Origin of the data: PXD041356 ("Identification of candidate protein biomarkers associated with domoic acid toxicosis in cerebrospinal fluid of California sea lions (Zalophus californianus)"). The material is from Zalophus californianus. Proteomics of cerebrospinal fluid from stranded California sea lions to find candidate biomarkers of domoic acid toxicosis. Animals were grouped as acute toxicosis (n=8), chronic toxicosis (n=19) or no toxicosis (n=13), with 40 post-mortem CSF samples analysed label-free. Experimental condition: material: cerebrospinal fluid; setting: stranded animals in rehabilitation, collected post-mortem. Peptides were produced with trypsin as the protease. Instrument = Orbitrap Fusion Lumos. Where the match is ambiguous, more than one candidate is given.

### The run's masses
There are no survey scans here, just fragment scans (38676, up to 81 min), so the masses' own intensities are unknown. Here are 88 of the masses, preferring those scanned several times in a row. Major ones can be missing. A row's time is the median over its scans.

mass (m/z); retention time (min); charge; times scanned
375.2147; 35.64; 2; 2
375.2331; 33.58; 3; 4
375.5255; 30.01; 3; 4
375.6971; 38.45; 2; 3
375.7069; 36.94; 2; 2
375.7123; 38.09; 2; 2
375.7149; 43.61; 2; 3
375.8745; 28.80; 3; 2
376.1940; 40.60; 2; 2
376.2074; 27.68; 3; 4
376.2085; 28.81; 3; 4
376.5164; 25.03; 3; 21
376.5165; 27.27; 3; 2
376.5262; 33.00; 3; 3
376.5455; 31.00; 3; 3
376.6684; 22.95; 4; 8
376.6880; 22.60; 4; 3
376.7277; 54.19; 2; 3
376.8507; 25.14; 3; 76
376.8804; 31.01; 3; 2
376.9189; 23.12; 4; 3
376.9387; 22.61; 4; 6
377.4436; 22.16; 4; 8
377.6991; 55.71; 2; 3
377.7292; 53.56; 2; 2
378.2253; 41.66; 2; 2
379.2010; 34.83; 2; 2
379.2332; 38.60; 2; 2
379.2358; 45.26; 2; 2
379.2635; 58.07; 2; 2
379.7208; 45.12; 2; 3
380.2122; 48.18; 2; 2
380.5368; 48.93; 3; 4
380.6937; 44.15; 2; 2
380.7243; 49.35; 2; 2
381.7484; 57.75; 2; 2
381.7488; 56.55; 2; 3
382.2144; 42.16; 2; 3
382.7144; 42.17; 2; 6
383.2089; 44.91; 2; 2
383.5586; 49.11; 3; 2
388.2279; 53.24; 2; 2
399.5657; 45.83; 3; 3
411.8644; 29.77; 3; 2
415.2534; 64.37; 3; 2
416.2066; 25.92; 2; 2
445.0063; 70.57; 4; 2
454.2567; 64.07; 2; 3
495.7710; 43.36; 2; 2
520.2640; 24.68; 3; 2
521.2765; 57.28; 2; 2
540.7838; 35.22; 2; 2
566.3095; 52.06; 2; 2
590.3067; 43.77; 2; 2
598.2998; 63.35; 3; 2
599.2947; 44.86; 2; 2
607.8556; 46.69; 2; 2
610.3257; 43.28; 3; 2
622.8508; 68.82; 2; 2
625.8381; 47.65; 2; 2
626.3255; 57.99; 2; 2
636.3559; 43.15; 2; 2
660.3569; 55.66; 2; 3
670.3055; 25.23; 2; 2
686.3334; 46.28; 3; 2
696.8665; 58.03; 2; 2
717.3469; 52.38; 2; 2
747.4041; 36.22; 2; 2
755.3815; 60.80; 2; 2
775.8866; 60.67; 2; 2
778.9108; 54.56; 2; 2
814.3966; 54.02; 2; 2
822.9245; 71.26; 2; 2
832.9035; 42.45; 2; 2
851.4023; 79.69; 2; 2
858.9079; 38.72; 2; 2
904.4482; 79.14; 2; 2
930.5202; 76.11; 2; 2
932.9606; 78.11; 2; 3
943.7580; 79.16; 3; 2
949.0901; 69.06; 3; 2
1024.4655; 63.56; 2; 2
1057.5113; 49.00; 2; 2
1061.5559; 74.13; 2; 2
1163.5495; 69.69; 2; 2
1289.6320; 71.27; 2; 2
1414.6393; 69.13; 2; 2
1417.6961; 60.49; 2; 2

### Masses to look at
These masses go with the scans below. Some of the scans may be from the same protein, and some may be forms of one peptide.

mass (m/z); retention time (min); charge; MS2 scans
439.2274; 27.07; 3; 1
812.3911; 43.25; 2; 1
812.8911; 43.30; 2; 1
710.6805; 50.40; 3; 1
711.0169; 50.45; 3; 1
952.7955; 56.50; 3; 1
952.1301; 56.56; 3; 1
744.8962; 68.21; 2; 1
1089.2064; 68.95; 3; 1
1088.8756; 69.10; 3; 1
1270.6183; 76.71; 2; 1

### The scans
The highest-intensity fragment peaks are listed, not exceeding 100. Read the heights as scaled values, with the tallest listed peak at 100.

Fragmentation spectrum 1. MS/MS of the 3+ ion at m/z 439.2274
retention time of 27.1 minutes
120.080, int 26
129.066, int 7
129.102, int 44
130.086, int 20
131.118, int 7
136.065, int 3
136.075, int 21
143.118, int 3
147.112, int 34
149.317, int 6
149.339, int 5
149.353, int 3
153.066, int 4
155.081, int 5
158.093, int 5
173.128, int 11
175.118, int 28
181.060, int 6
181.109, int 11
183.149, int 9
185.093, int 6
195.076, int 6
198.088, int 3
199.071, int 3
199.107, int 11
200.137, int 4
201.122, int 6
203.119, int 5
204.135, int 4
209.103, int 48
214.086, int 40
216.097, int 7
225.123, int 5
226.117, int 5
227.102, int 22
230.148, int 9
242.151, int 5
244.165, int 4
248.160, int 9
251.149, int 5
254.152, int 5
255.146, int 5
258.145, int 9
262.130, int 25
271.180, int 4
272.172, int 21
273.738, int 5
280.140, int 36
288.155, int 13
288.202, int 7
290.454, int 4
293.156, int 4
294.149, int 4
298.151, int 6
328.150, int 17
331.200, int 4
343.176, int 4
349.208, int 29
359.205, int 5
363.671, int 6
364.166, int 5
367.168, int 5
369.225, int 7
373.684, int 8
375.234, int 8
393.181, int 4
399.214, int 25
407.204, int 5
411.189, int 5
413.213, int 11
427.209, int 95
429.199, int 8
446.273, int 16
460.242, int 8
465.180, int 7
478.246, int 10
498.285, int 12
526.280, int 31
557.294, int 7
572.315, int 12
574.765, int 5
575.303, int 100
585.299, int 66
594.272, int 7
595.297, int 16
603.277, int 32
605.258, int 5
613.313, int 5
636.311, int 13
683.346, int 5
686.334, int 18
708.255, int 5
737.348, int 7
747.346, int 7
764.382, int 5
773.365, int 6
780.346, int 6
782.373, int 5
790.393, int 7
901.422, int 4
Top hit: HAAFVSQPETTK (99%)
Protein: Microtubule-associated protein (MAP2, A0A6J2CJF9)
What each peak is:
120.080,imm. F
129.102,y(1)-H2O
130.086,y(1)-NH3
147.112,y(1)
181.109,a(2)
198.088,int(SQ-H2O)
199.107,int(PE-CO)
209.103,b(2)
216.097,int(SQ)
226.117,int(QP)
227.102,int(PE)
230.148,y(2)-H2O
248.160,y(2)
262.130,b(3)-H2O
280.140,b(3)
288.155,y(5)++
298.151,b(6)-H2O++
328.150,int(PET)
331.200,y(3)-H2O
343.176,y(6)-H2O++
349.208,y(3)
399.214,a(4)
427.209,b(4)
429.199,int(PETT)
460.242,y(4)-H2O
478.246,y(4)
498.285,a(5)
526.280,b(5)
557.294,y(5)-H2O
575.303,y(5)
595.297,b(6)-H2O
613.313,b(6)
686.334,y(6)-NH3
773.365,y(7)-NH3
790.393,y(7)

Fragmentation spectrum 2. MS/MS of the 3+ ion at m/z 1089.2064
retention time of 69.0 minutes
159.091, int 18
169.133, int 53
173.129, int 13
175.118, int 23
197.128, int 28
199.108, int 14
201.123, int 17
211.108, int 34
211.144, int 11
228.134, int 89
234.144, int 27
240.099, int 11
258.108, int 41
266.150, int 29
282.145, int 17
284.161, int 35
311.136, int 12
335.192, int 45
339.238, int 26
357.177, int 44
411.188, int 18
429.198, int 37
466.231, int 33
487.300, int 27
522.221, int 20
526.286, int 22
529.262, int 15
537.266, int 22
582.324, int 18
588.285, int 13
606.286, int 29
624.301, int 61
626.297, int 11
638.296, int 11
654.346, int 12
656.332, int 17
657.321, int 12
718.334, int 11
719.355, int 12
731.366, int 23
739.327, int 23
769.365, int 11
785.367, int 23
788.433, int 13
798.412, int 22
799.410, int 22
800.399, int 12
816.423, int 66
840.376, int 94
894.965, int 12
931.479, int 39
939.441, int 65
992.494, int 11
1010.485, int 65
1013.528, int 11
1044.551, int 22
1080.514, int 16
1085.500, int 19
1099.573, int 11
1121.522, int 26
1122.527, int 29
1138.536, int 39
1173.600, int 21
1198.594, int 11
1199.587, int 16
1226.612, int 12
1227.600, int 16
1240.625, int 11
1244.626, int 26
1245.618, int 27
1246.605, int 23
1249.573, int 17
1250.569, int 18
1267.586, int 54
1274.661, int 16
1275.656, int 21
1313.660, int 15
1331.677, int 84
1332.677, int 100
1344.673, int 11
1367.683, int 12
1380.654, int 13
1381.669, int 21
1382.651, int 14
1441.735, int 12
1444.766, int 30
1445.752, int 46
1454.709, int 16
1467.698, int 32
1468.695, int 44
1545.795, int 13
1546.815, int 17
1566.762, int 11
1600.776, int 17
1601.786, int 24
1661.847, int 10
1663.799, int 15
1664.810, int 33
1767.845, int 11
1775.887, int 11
Top hit: VQEPTTEPLKQ(+0.98)DSFPVSLEQAVTDSAMTSK via the M+1 peak (75%); alternatively VQEPTTEPLKQDSFPVSLEQAVTDSAMTSK via the M+2 peak (15%)
Protein: Microtubule-associated protein (MAP2, A0A6J2CJF9)
What each peak is under the best match:
159.091,y(3)-H2O++
211.108,b(2)-NH3
228.134,b(2)
234.144,y(2)
266.150,int(PVS-H2O)
284.161,int(PVS)
335.192,y(3)
339.238,int(PLK)
357.177,b(3)
429.198,int(EPTT)
466.231,y(4)
526.286,int(PVSLE)
537.266,y(5)
606.286,y(6)-H2O
624.301,y(6)
654.346,int(PVSLEQ)
656.332,b(6)
719.355,b(13)-NH3++
739.327,y(7)
785.367,b(7)
840.376,y(8)
939.441,y(9)
1010.485,y(10)
1121.522,y(11)-NH3
1122.527,y(11)-NH3 13C
1138.536,y(11)
1240.625,y(23)++
1249.573,y(12)-H2O
1250.569,y(12)-NH3
1267.586,y(12)
1367.683,b(12)
1380.654,y(13)
1381.669,y(13) 13C
1454.709,b(13)
1467.698,y(14)
1468.695,y(14) 13C
1566.762,y(15)
1601.786,b(14)
1663.799,y(16)
1664.810,y(16) 13C

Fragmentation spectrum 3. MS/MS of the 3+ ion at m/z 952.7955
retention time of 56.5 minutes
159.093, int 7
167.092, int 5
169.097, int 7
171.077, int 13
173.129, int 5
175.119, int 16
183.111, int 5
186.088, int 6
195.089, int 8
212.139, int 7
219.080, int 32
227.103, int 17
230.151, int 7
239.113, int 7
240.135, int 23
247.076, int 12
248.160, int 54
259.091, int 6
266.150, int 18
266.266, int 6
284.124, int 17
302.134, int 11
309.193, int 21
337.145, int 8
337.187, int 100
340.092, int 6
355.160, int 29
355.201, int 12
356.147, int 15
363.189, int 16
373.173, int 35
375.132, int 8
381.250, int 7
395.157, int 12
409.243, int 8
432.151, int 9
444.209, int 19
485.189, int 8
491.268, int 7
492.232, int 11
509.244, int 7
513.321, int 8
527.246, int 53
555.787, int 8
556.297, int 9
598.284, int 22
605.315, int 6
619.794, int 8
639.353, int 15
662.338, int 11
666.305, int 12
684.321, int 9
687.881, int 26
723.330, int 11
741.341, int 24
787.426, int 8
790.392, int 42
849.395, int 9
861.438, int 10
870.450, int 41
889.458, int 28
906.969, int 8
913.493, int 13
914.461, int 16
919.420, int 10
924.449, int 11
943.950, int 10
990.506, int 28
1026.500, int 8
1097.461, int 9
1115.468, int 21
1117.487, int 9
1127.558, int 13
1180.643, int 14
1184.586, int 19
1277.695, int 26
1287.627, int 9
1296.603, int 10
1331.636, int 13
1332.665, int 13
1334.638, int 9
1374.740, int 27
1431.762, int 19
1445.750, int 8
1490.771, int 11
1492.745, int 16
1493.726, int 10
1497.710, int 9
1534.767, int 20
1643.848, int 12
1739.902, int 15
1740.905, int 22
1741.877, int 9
Top hit: DMQGPEEEKAPPTLFGHTVGAGLEDTK via the M+2 peak (99%)
Protein: Microtubule-associated protein (MAP2, A0A6J2CJF9)
What each peak is:
186.088,int(GAG)
219.080,a(2)
230.151,y(2)-H2O
247.076,b(2)
248.160,y(2)
266.150,int(APP)
284.124,int(GPE)
356.147,int(PEE)
363.189,y(3)
375.132,b(3)
409.243,int(PPTL)
432.151,b(4)
485.189,int(PEEE)
492.232,y(4)
605.315,y(5)
662.338,y(6)
684.321,int(PEEEKA)
790.392,y(8)
861.438,y(17)-H2O++
870.450,y(17)++
889.458,y(9)
990.506,y(10)
1097.461,b(10)-H2O
1115.468,b(10)
1127.558,y(11)
1184.586,y(12)
1331.636,y(13)
1739.902,y(17)
1740.905,y(17) 13C

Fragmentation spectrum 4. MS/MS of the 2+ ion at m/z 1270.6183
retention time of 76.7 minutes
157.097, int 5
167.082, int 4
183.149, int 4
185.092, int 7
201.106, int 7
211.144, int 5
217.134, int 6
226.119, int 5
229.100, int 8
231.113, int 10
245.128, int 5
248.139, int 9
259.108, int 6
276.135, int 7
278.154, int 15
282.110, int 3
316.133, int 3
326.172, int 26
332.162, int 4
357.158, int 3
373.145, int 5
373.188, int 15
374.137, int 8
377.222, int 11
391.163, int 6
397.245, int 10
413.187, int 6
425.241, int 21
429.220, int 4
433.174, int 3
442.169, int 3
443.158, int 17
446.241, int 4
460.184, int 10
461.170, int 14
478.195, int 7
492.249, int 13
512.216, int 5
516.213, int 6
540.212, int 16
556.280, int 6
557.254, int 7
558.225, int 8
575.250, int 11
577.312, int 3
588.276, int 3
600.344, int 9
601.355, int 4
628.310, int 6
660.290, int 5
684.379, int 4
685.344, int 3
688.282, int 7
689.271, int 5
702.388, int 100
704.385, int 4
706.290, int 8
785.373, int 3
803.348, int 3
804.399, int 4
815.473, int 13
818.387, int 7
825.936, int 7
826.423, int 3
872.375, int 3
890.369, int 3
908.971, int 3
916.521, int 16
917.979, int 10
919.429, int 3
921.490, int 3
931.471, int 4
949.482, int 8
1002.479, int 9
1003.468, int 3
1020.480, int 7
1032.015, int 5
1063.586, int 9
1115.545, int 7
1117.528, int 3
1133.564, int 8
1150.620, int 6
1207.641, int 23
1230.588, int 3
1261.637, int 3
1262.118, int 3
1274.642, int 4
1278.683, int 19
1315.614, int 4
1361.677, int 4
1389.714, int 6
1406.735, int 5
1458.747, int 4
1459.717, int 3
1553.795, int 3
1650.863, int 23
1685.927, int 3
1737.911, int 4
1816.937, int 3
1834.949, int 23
Top hit: QFDSPMPSPFQAGSFTLPLDVMK (99%)
Protein: Microtubule-associated protein (MAP2, A0A6J2CJF9)
What each peak is:
157.097,int(SP-CO)
167.082,int(SP-H2O)
183.149,int(LP-CO)
185.092,int(SP)
201.106,int(PM-CO)
211.144,int(LP)
217.134,int(PF-CO)
229.100,int(PM)
245.128,int(PF)
248.139,a(2)
259.108,b(2)-NH3
276.135,b(2)
278.154,y(2)
316.133,int(SPM)
326.172,int(PLD)
332.162,int(SPF)
373.188,int(PFQ)
374.137,b(3)-NH3
377.222,y(3)
391.163,b(3)
413.187,int(SPMP)
425.241,int(PLDV)
460.184,b(4)-H2O
461.170,b(4)-NH3
478.195,b(4)
492.249,y(4)
556.280,int(PLDVM)
558.225,b(5)-NH3
575.250,b(5)
588.276,int(PFQAGS)
628.310,int(PSPFQA)
684.379,y(6)-H2O
688.282,b(6)-H2O
702.388,y(6)
706.290,b(6)
803.348,b(7)
815.473,y(7)
825.936,y(15)++
890.369,b(8)
908.971,y(17)-H2O++
916.521,y(8)
917.979,y(17)++
1032.015,y(19)++
1063.586,y(9)
1150.620,y(10)
1207.641,y(11)
1262.118,parent-NH3++
1278.683,y(12)
1389.714,y(13)-NH3
1406.735,y(13)
1553.795,y(14)
1650.863,y(15)
1737.911,y(16)
1816.937,y(17)-H2O
1834.949,y(17)

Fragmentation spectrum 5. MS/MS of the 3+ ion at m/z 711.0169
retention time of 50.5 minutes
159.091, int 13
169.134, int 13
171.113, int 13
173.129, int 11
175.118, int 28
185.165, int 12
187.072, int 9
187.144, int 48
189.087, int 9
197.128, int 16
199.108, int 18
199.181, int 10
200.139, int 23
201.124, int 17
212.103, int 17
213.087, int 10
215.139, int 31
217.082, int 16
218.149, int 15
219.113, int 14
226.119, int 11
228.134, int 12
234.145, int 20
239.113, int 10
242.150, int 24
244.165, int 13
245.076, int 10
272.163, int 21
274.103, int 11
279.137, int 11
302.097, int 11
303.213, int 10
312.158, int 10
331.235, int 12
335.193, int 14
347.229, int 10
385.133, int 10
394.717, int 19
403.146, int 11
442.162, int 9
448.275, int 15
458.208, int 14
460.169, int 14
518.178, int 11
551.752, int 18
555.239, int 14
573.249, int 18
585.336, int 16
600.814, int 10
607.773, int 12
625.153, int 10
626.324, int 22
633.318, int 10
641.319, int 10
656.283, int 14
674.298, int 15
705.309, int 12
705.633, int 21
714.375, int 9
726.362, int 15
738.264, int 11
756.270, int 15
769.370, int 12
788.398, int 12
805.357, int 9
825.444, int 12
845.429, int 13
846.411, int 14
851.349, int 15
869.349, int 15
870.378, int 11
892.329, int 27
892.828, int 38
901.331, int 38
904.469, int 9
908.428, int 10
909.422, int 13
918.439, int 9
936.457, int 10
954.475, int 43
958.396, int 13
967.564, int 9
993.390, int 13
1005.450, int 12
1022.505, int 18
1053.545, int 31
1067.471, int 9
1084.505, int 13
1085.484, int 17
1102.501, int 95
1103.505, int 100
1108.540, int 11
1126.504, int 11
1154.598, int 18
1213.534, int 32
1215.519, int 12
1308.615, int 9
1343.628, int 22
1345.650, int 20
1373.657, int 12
Top hit: LTDGETGIIQPC(+57.02)MEHTLSK via the M+1 peak (98%)
Protein: Microtubule-associated protein (MAP2, A0A6J2CJF9)
What each peak is:
187.144,a(2)
197.128,b(2)-H2O
215.139,b(2)
234.145,y(2)
272.163,int(TGI)
274.103,int(TDG)
302.097,int(DGE)
312.158,b(3)-H2O
347.229,y(3)
403.146,int(TDGE)
448.275,y(4)
551.752,y(9)++
585.336,y(5)
656.283,b(7)-H2O
674.298,b(7)
714.375,y(6)
769.370,b(8)-H2O
845.429,y(7)
1005.450,y(8)
1084.505,y(9)-H2O
1085.484,y(9)-NH3
1102.501,y(9)
1103.505,y(9) 13C
1108.540,b(11)-NH3
1213.534,y(10)-NH3
1343.628,y(11)

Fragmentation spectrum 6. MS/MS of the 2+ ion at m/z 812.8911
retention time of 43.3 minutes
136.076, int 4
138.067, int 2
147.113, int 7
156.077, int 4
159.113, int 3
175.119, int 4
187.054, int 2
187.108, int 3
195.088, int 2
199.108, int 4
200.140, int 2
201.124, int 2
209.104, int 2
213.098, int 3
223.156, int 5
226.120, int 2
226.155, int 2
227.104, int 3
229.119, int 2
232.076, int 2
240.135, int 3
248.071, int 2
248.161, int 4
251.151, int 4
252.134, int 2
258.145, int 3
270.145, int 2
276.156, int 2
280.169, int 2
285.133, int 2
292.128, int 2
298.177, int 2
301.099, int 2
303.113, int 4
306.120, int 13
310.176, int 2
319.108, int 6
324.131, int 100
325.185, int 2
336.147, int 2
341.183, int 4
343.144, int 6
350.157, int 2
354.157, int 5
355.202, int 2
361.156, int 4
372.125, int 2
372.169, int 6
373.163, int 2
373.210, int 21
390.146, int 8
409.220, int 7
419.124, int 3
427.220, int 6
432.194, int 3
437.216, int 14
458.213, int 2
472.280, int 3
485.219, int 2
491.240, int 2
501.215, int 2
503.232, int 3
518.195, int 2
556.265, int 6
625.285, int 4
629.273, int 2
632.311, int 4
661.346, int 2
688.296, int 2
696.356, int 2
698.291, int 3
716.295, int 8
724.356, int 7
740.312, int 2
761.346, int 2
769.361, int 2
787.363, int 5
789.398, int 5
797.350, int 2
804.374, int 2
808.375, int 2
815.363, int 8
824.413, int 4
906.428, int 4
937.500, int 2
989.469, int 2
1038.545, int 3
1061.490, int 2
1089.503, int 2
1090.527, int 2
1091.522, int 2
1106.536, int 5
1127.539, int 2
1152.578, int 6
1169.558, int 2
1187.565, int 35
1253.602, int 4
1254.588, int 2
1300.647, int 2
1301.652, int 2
Top hit: DAHIPTVEEC(+57.02)VPEK via the M+1 peak (99%)
Protein: Microtubule-associated protein (MAP2, A0A6J2CJF9)
What each peak is:
147.113,y(1)
199.108,int(PT)
201.124,int(TV)
209.104,int(AH)
223.156,int(HI-CO)
227.104,int(PE)
229.119,int(VE)
251.151,int(HI)
258.145,y(2)-H2O
276.156,y(2)
280.169,int(PTV-H2O)
298.177,int(PTV)
306.120,b(3)-H2O
324.131,b(3)
355.202,y(3)-H2O
373.210,y(3)
409.220,a(4)
419.124,int(EEC(+57.02))
427.220,int(PTVE)
437.216,b(4)
472.280,y(4)
518.195,int(VEEC(+57.02))
556.265,int(PTVEE)
632.311,y(5)
716.295,int(PTVEEC(+57.02))
761.346,y(6)
989.469,y(8)
1169.558,y(10)-H2O
1187.565,y(10)
1300.647,y(11)
1301.652,y(11) 13C

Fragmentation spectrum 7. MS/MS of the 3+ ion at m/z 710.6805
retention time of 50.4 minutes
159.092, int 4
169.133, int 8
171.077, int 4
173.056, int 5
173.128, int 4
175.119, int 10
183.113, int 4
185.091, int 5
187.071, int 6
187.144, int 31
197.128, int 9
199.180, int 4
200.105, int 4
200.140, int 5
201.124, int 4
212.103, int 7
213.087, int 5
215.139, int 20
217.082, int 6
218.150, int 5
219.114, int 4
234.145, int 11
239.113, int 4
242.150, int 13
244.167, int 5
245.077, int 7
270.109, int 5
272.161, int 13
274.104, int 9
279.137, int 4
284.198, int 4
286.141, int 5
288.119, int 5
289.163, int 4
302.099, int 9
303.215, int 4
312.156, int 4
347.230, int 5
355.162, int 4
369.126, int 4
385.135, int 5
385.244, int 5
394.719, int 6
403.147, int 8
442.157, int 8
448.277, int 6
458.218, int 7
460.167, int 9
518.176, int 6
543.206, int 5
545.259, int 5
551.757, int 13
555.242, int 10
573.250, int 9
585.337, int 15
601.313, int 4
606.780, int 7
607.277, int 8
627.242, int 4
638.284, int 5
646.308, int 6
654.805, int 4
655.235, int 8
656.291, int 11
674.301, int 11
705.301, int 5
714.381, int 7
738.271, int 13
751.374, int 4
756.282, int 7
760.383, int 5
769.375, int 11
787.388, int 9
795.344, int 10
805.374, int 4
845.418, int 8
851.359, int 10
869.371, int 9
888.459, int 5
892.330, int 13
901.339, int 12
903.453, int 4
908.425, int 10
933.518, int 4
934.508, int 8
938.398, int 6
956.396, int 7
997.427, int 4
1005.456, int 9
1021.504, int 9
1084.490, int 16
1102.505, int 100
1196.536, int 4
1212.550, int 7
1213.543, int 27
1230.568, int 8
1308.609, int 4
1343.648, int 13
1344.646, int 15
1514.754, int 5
Top hit: LTDGETGIIQPC(+57.02)MEHTLSK (98%)
Protein: Microtubule-associated protein (MAP2, A0A6J2CJF9)
What each peak is:
173.056,int(DG)
173.128,int(LS-CO)
183.113,int(LS-H2O)
187.071,int(GE)
187.144,a(2)
197.128,b(2)-H2O
201.124,int(LS)
215.139,b(2)
217.082,int(TD)
234.145,y(2)
239.113,int(HT)
242.150,int(IQ)
270.109,int(GET-H2O)
272.161,int(TGI)
274.104,int(TDG)
284.198,int(GII)
288.119,int(GET)
302.099,int(DGE)
312.156,b(3)-H2O
347.230,y(3)
385.244,int(TGII)
403.147,int(TDGE)
448.277,y(4)
518.176,int(PC(+57.02)ME)
551.757,y(9)++
585.337,y(5)
606.780,y(10)-H2O++
607.277,y(10)-NH3++
646.308,a(7)
655.235,int(PC(+57.02)MEH)
656.291,b(7)-H2O
674.301,b(7)
714.381,y(6)
756.282,int(PC(+57.02)MEHT)
769.375,b(8)-H2O
787.388,b(8)
845.418,y(7)
1005.456,y(8)
1084.490,y(9)-H2O
1102.505,y(9)
1212.550,y(10)-H2O
1213.543,y(10)-NH3
1230.568,y(10)
1343.648,y(11)
1344.646,y(11) 13C

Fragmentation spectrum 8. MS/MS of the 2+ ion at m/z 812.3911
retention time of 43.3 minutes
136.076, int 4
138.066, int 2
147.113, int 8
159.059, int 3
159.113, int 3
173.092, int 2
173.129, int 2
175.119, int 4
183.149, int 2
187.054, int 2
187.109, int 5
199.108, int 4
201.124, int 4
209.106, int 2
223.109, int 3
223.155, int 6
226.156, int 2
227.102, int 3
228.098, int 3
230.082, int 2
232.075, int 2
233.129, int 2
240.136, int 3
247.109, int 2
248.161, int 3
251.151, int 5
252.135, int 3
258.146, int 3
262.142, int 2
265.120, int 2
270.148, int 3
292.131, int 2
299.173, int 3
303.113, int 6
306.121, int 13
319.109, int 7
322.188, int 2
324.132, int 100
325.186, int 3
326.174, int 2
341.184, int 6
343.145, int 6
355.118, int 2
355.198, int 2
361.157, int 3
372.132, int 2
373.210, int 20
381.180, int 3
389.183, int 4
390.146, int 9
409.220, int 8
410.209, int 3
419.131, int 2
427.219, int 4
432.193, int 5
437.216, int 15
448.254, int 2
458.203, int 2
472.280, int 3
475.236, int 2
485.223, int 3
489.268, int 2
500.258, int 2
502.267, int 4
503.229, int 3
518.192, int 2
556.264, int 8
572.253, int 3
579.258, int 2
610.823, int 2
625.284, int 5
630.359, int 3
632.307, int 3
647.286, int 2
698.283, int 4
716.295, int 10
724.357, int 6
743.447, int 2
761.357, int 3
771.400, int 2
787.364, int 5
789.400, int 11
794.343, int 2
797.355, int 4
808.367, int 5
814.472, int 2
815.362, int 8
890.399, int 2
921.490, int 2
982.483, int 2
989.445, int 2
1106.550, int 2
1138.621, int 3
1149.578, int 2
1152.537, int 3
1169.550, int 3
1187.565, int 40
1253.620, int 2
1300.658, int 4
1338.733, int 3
Top hit: DAHIPTVEEC(+57.02)VPEK (99%)
Protein: Microtubule-associated protein (MAP2, A0A6J2CJF9)
What each peak is:
147.113,y(1)
173.129,int(TV-CO)
199.108,int(PT)
201.124,int(TV)
209.106,int(AH)
223.155,int(HI-CO)
227.102,int(PE)
251.151,int(HI)
258.146,y(2)-H2O
306.121,b(3)-H2O
322.188,int(AHI)
324.132,b(3)
326.174,int(VPE)
355.198,y(3)-H2O
373.210,y(3)
409.220,a(4)
427.219,int(PTVE)
437.216,b(4)
472.280,y(4)
518.192,int(VEEC(+57.02))
556.264,int(PTVEE)
632.307,y(5)
716.295,int(PTVEEC(+57.02))
761.357,y(6)
890.399,y(7)
989.445,y(8)
1169.550,y(10)-H2O
1187.565,y(10)
1300.658,y(11)

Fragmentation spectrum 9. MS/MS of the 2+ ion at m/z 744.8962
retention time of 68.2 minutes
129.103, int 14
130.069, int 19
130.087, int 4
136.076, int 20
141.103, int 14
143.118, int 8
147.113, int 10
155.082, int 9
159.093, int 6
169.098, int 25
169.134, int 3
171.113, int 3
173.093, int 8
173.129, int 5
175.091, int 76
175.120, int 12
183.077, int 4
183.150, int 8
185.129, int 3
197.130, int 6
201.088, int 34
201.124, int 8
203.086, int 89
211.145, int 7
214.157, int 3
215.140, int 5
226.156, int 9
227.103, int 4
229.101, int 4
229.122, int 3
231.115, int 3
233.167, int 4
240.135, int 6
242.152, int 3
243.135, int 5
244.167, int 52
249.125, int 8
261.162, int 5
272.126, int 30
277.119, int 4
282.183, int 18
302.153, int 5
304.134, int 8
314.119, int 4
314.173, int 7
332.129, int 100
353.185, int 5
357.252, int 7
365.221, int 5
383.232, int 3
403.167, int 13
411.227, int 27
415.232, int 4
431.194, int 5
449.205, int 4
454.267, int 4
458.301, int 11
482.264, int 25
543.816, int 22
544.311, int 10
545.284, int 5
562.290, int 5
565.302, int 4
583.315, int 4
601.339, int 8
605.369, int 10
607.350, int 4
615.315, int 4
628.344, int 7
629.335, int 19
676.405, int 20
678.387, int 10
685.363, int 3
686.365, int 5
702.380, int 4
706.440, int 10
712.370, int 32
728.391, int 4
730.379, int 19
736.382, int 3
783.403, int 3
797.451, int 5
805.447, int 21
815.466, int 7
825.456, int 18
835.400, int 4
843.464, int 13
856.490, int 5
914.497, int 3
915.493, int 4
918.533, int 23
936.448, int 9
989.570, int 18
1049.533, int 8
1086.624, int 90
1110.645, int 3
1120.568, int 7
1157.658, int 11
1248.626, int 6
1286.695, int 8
Top hit: MAEAPALEAFTLPK (99%)
Protein: Microtubule-associated protein (MAP2, A0A6J2CJF9)
What each peak is:
129.103,y(1)-H2O
130.087,y(1)-NH3
141.103,int(AP-CO)
147.113,y(1)
169.098,int(AP)
173.093,int(AE-CO)
175.091,a(2)
183.077,int(AE-H2O)
183.150,int(LP-CO)
185.129,int(AL)
197.130,int(TL-H2O)
201.088,int(AE)
203.086,b(2)
211.145,int(LP)
215.140,int(TL)
226.156,y(2)-H2O
231.115,int(FT-H2O)
240.135,int(APA)
243.135,int(LE)
244.167,y(2)
249.125,int(FT)
272.126,int(AEA)
282.183,int(PAL)
304.134,a(3)
314.119,b(3)-H2O
314.173,int(ALE)
332.129,b(3)
357.252,y(3)
403.167,b(4)
411.227,int(PALE)
449.205,int(EAFT)
458.301,y(4)
482.264,int(PALEA)
543.816,y(10)++
605.369,y(5)
629.335,int(PALEAF)
676.405,y(6)
736.382,parent-NH3++
805.447,y(7)
918.533,y(8)
989.570,y(9)
1086.624,y(10)
1157.658,y(11)
1286.695,y(12)

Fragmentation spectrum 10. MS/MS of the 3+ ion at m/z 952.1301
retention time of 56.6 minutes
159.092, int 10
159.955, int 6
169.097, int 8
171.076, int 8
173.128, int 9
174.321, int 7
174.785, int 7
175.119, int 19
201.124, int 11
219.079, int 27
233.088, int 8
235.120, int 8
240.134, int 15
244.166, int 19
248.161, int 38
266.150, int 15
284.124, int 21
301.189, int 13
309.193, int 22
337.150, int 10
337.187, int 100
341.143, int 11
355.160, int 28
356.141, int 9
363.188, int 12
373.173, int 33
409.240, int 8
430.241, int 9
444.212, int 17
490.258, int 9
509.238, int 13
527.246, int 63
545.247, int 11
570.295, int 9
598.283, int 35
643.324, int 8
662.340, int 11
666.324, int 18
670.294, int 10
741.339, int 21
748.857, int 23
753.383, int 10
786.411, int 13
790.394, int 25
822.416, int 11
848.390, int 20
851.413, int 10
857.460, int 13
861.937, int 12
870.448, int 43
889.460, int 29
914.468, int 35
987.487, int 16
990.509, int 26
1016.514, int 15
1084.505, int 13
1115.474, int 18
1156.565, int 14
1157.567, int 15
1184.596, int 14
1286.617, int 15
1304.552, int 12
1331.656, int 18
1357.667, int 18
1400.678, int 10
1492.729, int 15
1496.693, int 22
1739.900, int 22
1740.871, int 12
Top hit: DMQGPEEEKAPPTLFGHTVGAGLEDTK (90%)
Protein: Microtubule-associated protein (MAP2, A0A6J2CJF9)
What each peak is:
219.079,a(2)
248.161,y(2)
266.150,int(APP)
284.124,int(GPE)
363.188,y(3)
662.340,y(6)
666.324,y(13)++
790.394,y(8)
861.937,y(17)-NH3++
870.448,y(17)++
889.460,y(9)
990.509,y(10)
1115.474,b(10)
1184.596,y(12)
1331.656,y(13)
1739.900,y(17)

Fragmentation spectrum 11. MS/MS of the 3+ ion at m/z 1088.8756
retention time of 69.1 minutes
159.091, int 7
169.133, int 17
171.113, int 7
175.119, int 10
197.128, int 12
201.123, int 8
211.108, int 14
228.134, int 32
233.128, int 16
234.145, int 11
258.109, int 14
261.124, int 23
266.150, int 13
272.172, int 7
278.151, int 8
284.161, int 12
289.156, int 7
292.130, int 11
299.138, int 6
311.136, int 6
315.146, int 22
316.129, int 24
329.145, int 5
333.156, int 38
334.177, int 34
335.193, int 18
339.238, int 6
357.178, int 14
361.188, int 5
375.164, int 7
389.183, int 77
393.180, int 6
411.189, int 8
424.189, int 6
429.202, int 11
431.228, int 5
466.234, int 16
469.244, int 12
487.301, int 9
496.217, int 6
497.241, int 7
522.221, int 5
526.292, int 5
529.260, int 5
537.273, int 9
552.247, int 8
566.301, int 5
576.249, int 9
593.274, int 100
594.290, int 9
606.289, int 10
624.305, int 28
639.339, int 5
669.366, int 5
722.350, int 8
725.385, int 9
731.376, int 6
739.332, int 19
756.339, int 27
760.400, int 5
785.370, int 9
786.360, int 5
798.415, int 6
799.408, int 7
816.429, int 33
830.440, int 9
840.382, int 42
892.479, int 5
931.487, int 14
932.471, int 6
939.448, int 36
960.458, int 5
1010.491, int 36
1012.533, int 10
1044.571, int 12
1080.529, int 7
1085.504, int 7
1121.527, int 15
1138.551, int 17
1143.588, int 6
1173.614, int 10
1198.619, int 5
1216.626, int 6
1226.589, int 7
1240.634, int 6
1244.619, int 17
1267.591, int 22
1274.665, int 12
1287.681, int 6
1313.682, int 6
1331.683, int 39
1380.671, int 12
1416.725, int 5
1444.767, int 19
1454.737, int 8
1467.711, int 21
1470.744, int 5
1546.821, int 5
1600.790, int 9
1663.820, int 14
Top hit: VQEPTTEPLKQDSFPVSLEQAVTDSAMTSK via the M+1 peak (99%)
Protein: Microtubule-associated protein (MAP2, A0A6J2CJF9)
What each peak is:
211.108,b(2)-NH3
228.134,b(2)
234.145,y(2)
266.150,int(PVS-H2O)
284.161,int(PVS)
311.136,int(EQA-H2O)
329.145,int(EQA)
335.193,y(3)
339.238,int(PLK)
357.178,b(3)
429.202,int(EPTT)
431.228,int(SFPV)
466.234,y(4)
526.292,int(PVSLE)
537.273,y(5)
606.289,y(6)-H2O
624.305,y(6)
639.339,int(PTTEPL)
739.332,y(7)
785.370,b(7)
840.382,y(8)
939.448,y(9)
1010.491,y(10)
1121.527,y(11)-NH3
1138.551,y(11)
1267.591,y(12)
1380.671,y(13)
1467.711,y(14)
1600.790,b(14)
1663.820,y(16)

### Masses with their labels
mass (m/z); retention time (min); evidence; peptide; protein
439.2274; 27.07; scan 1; HAAFVSQPETTK; MAP2
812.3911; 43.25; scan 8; DAHIPTVEEC(+57.02)VPEK; MAP2
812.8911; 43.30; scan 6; DAHIPTVEEC(+57.02)VPEK via the M+1 peak; MAP2
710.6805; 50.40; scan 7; LTDGETGIIQPC(+57.02)MEHTLSK; MAP2
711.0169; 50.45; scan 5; LTDGETGIIQPC(+57.02)MEHTLSK via the M+1 peak; MAP2
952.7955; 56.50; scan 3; DMQGPEEEKAPPTLFGHTVGAGLEDTK via the M+2 peak; MAP2
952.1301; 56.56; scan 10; DMQGPEEEKAPPTLFGHTVGAGLEDTK; MAP2
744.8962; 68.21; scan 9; MAEAPALEAFTLPK; MAP2
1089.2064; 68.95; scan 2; VQEPTTEPLKQ(+0.98)DSFPVSLEQAVTDSAMTSK via the M+1 peak (uncertain); MAP2
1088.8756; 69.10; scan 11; VQEPTTEPLKQDSFPVSLEQAVTDSAMTSK via the M+1 peak; MAP2
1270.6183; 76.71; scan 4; QFDSPMPSPFQAGSFTLPLDVMK; MAP2

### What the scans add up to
- Scans 1, 2, 3, 4, 5, 6, 7, 8, 9, 10 and 11: 7 peptides of Microtubule-associated protein (MAP2, A0A6J2CJF9). These scans cover residues 276-287, 294-320, 390-412, 461-488, 541-559 and 564-593 of its 1970 residues.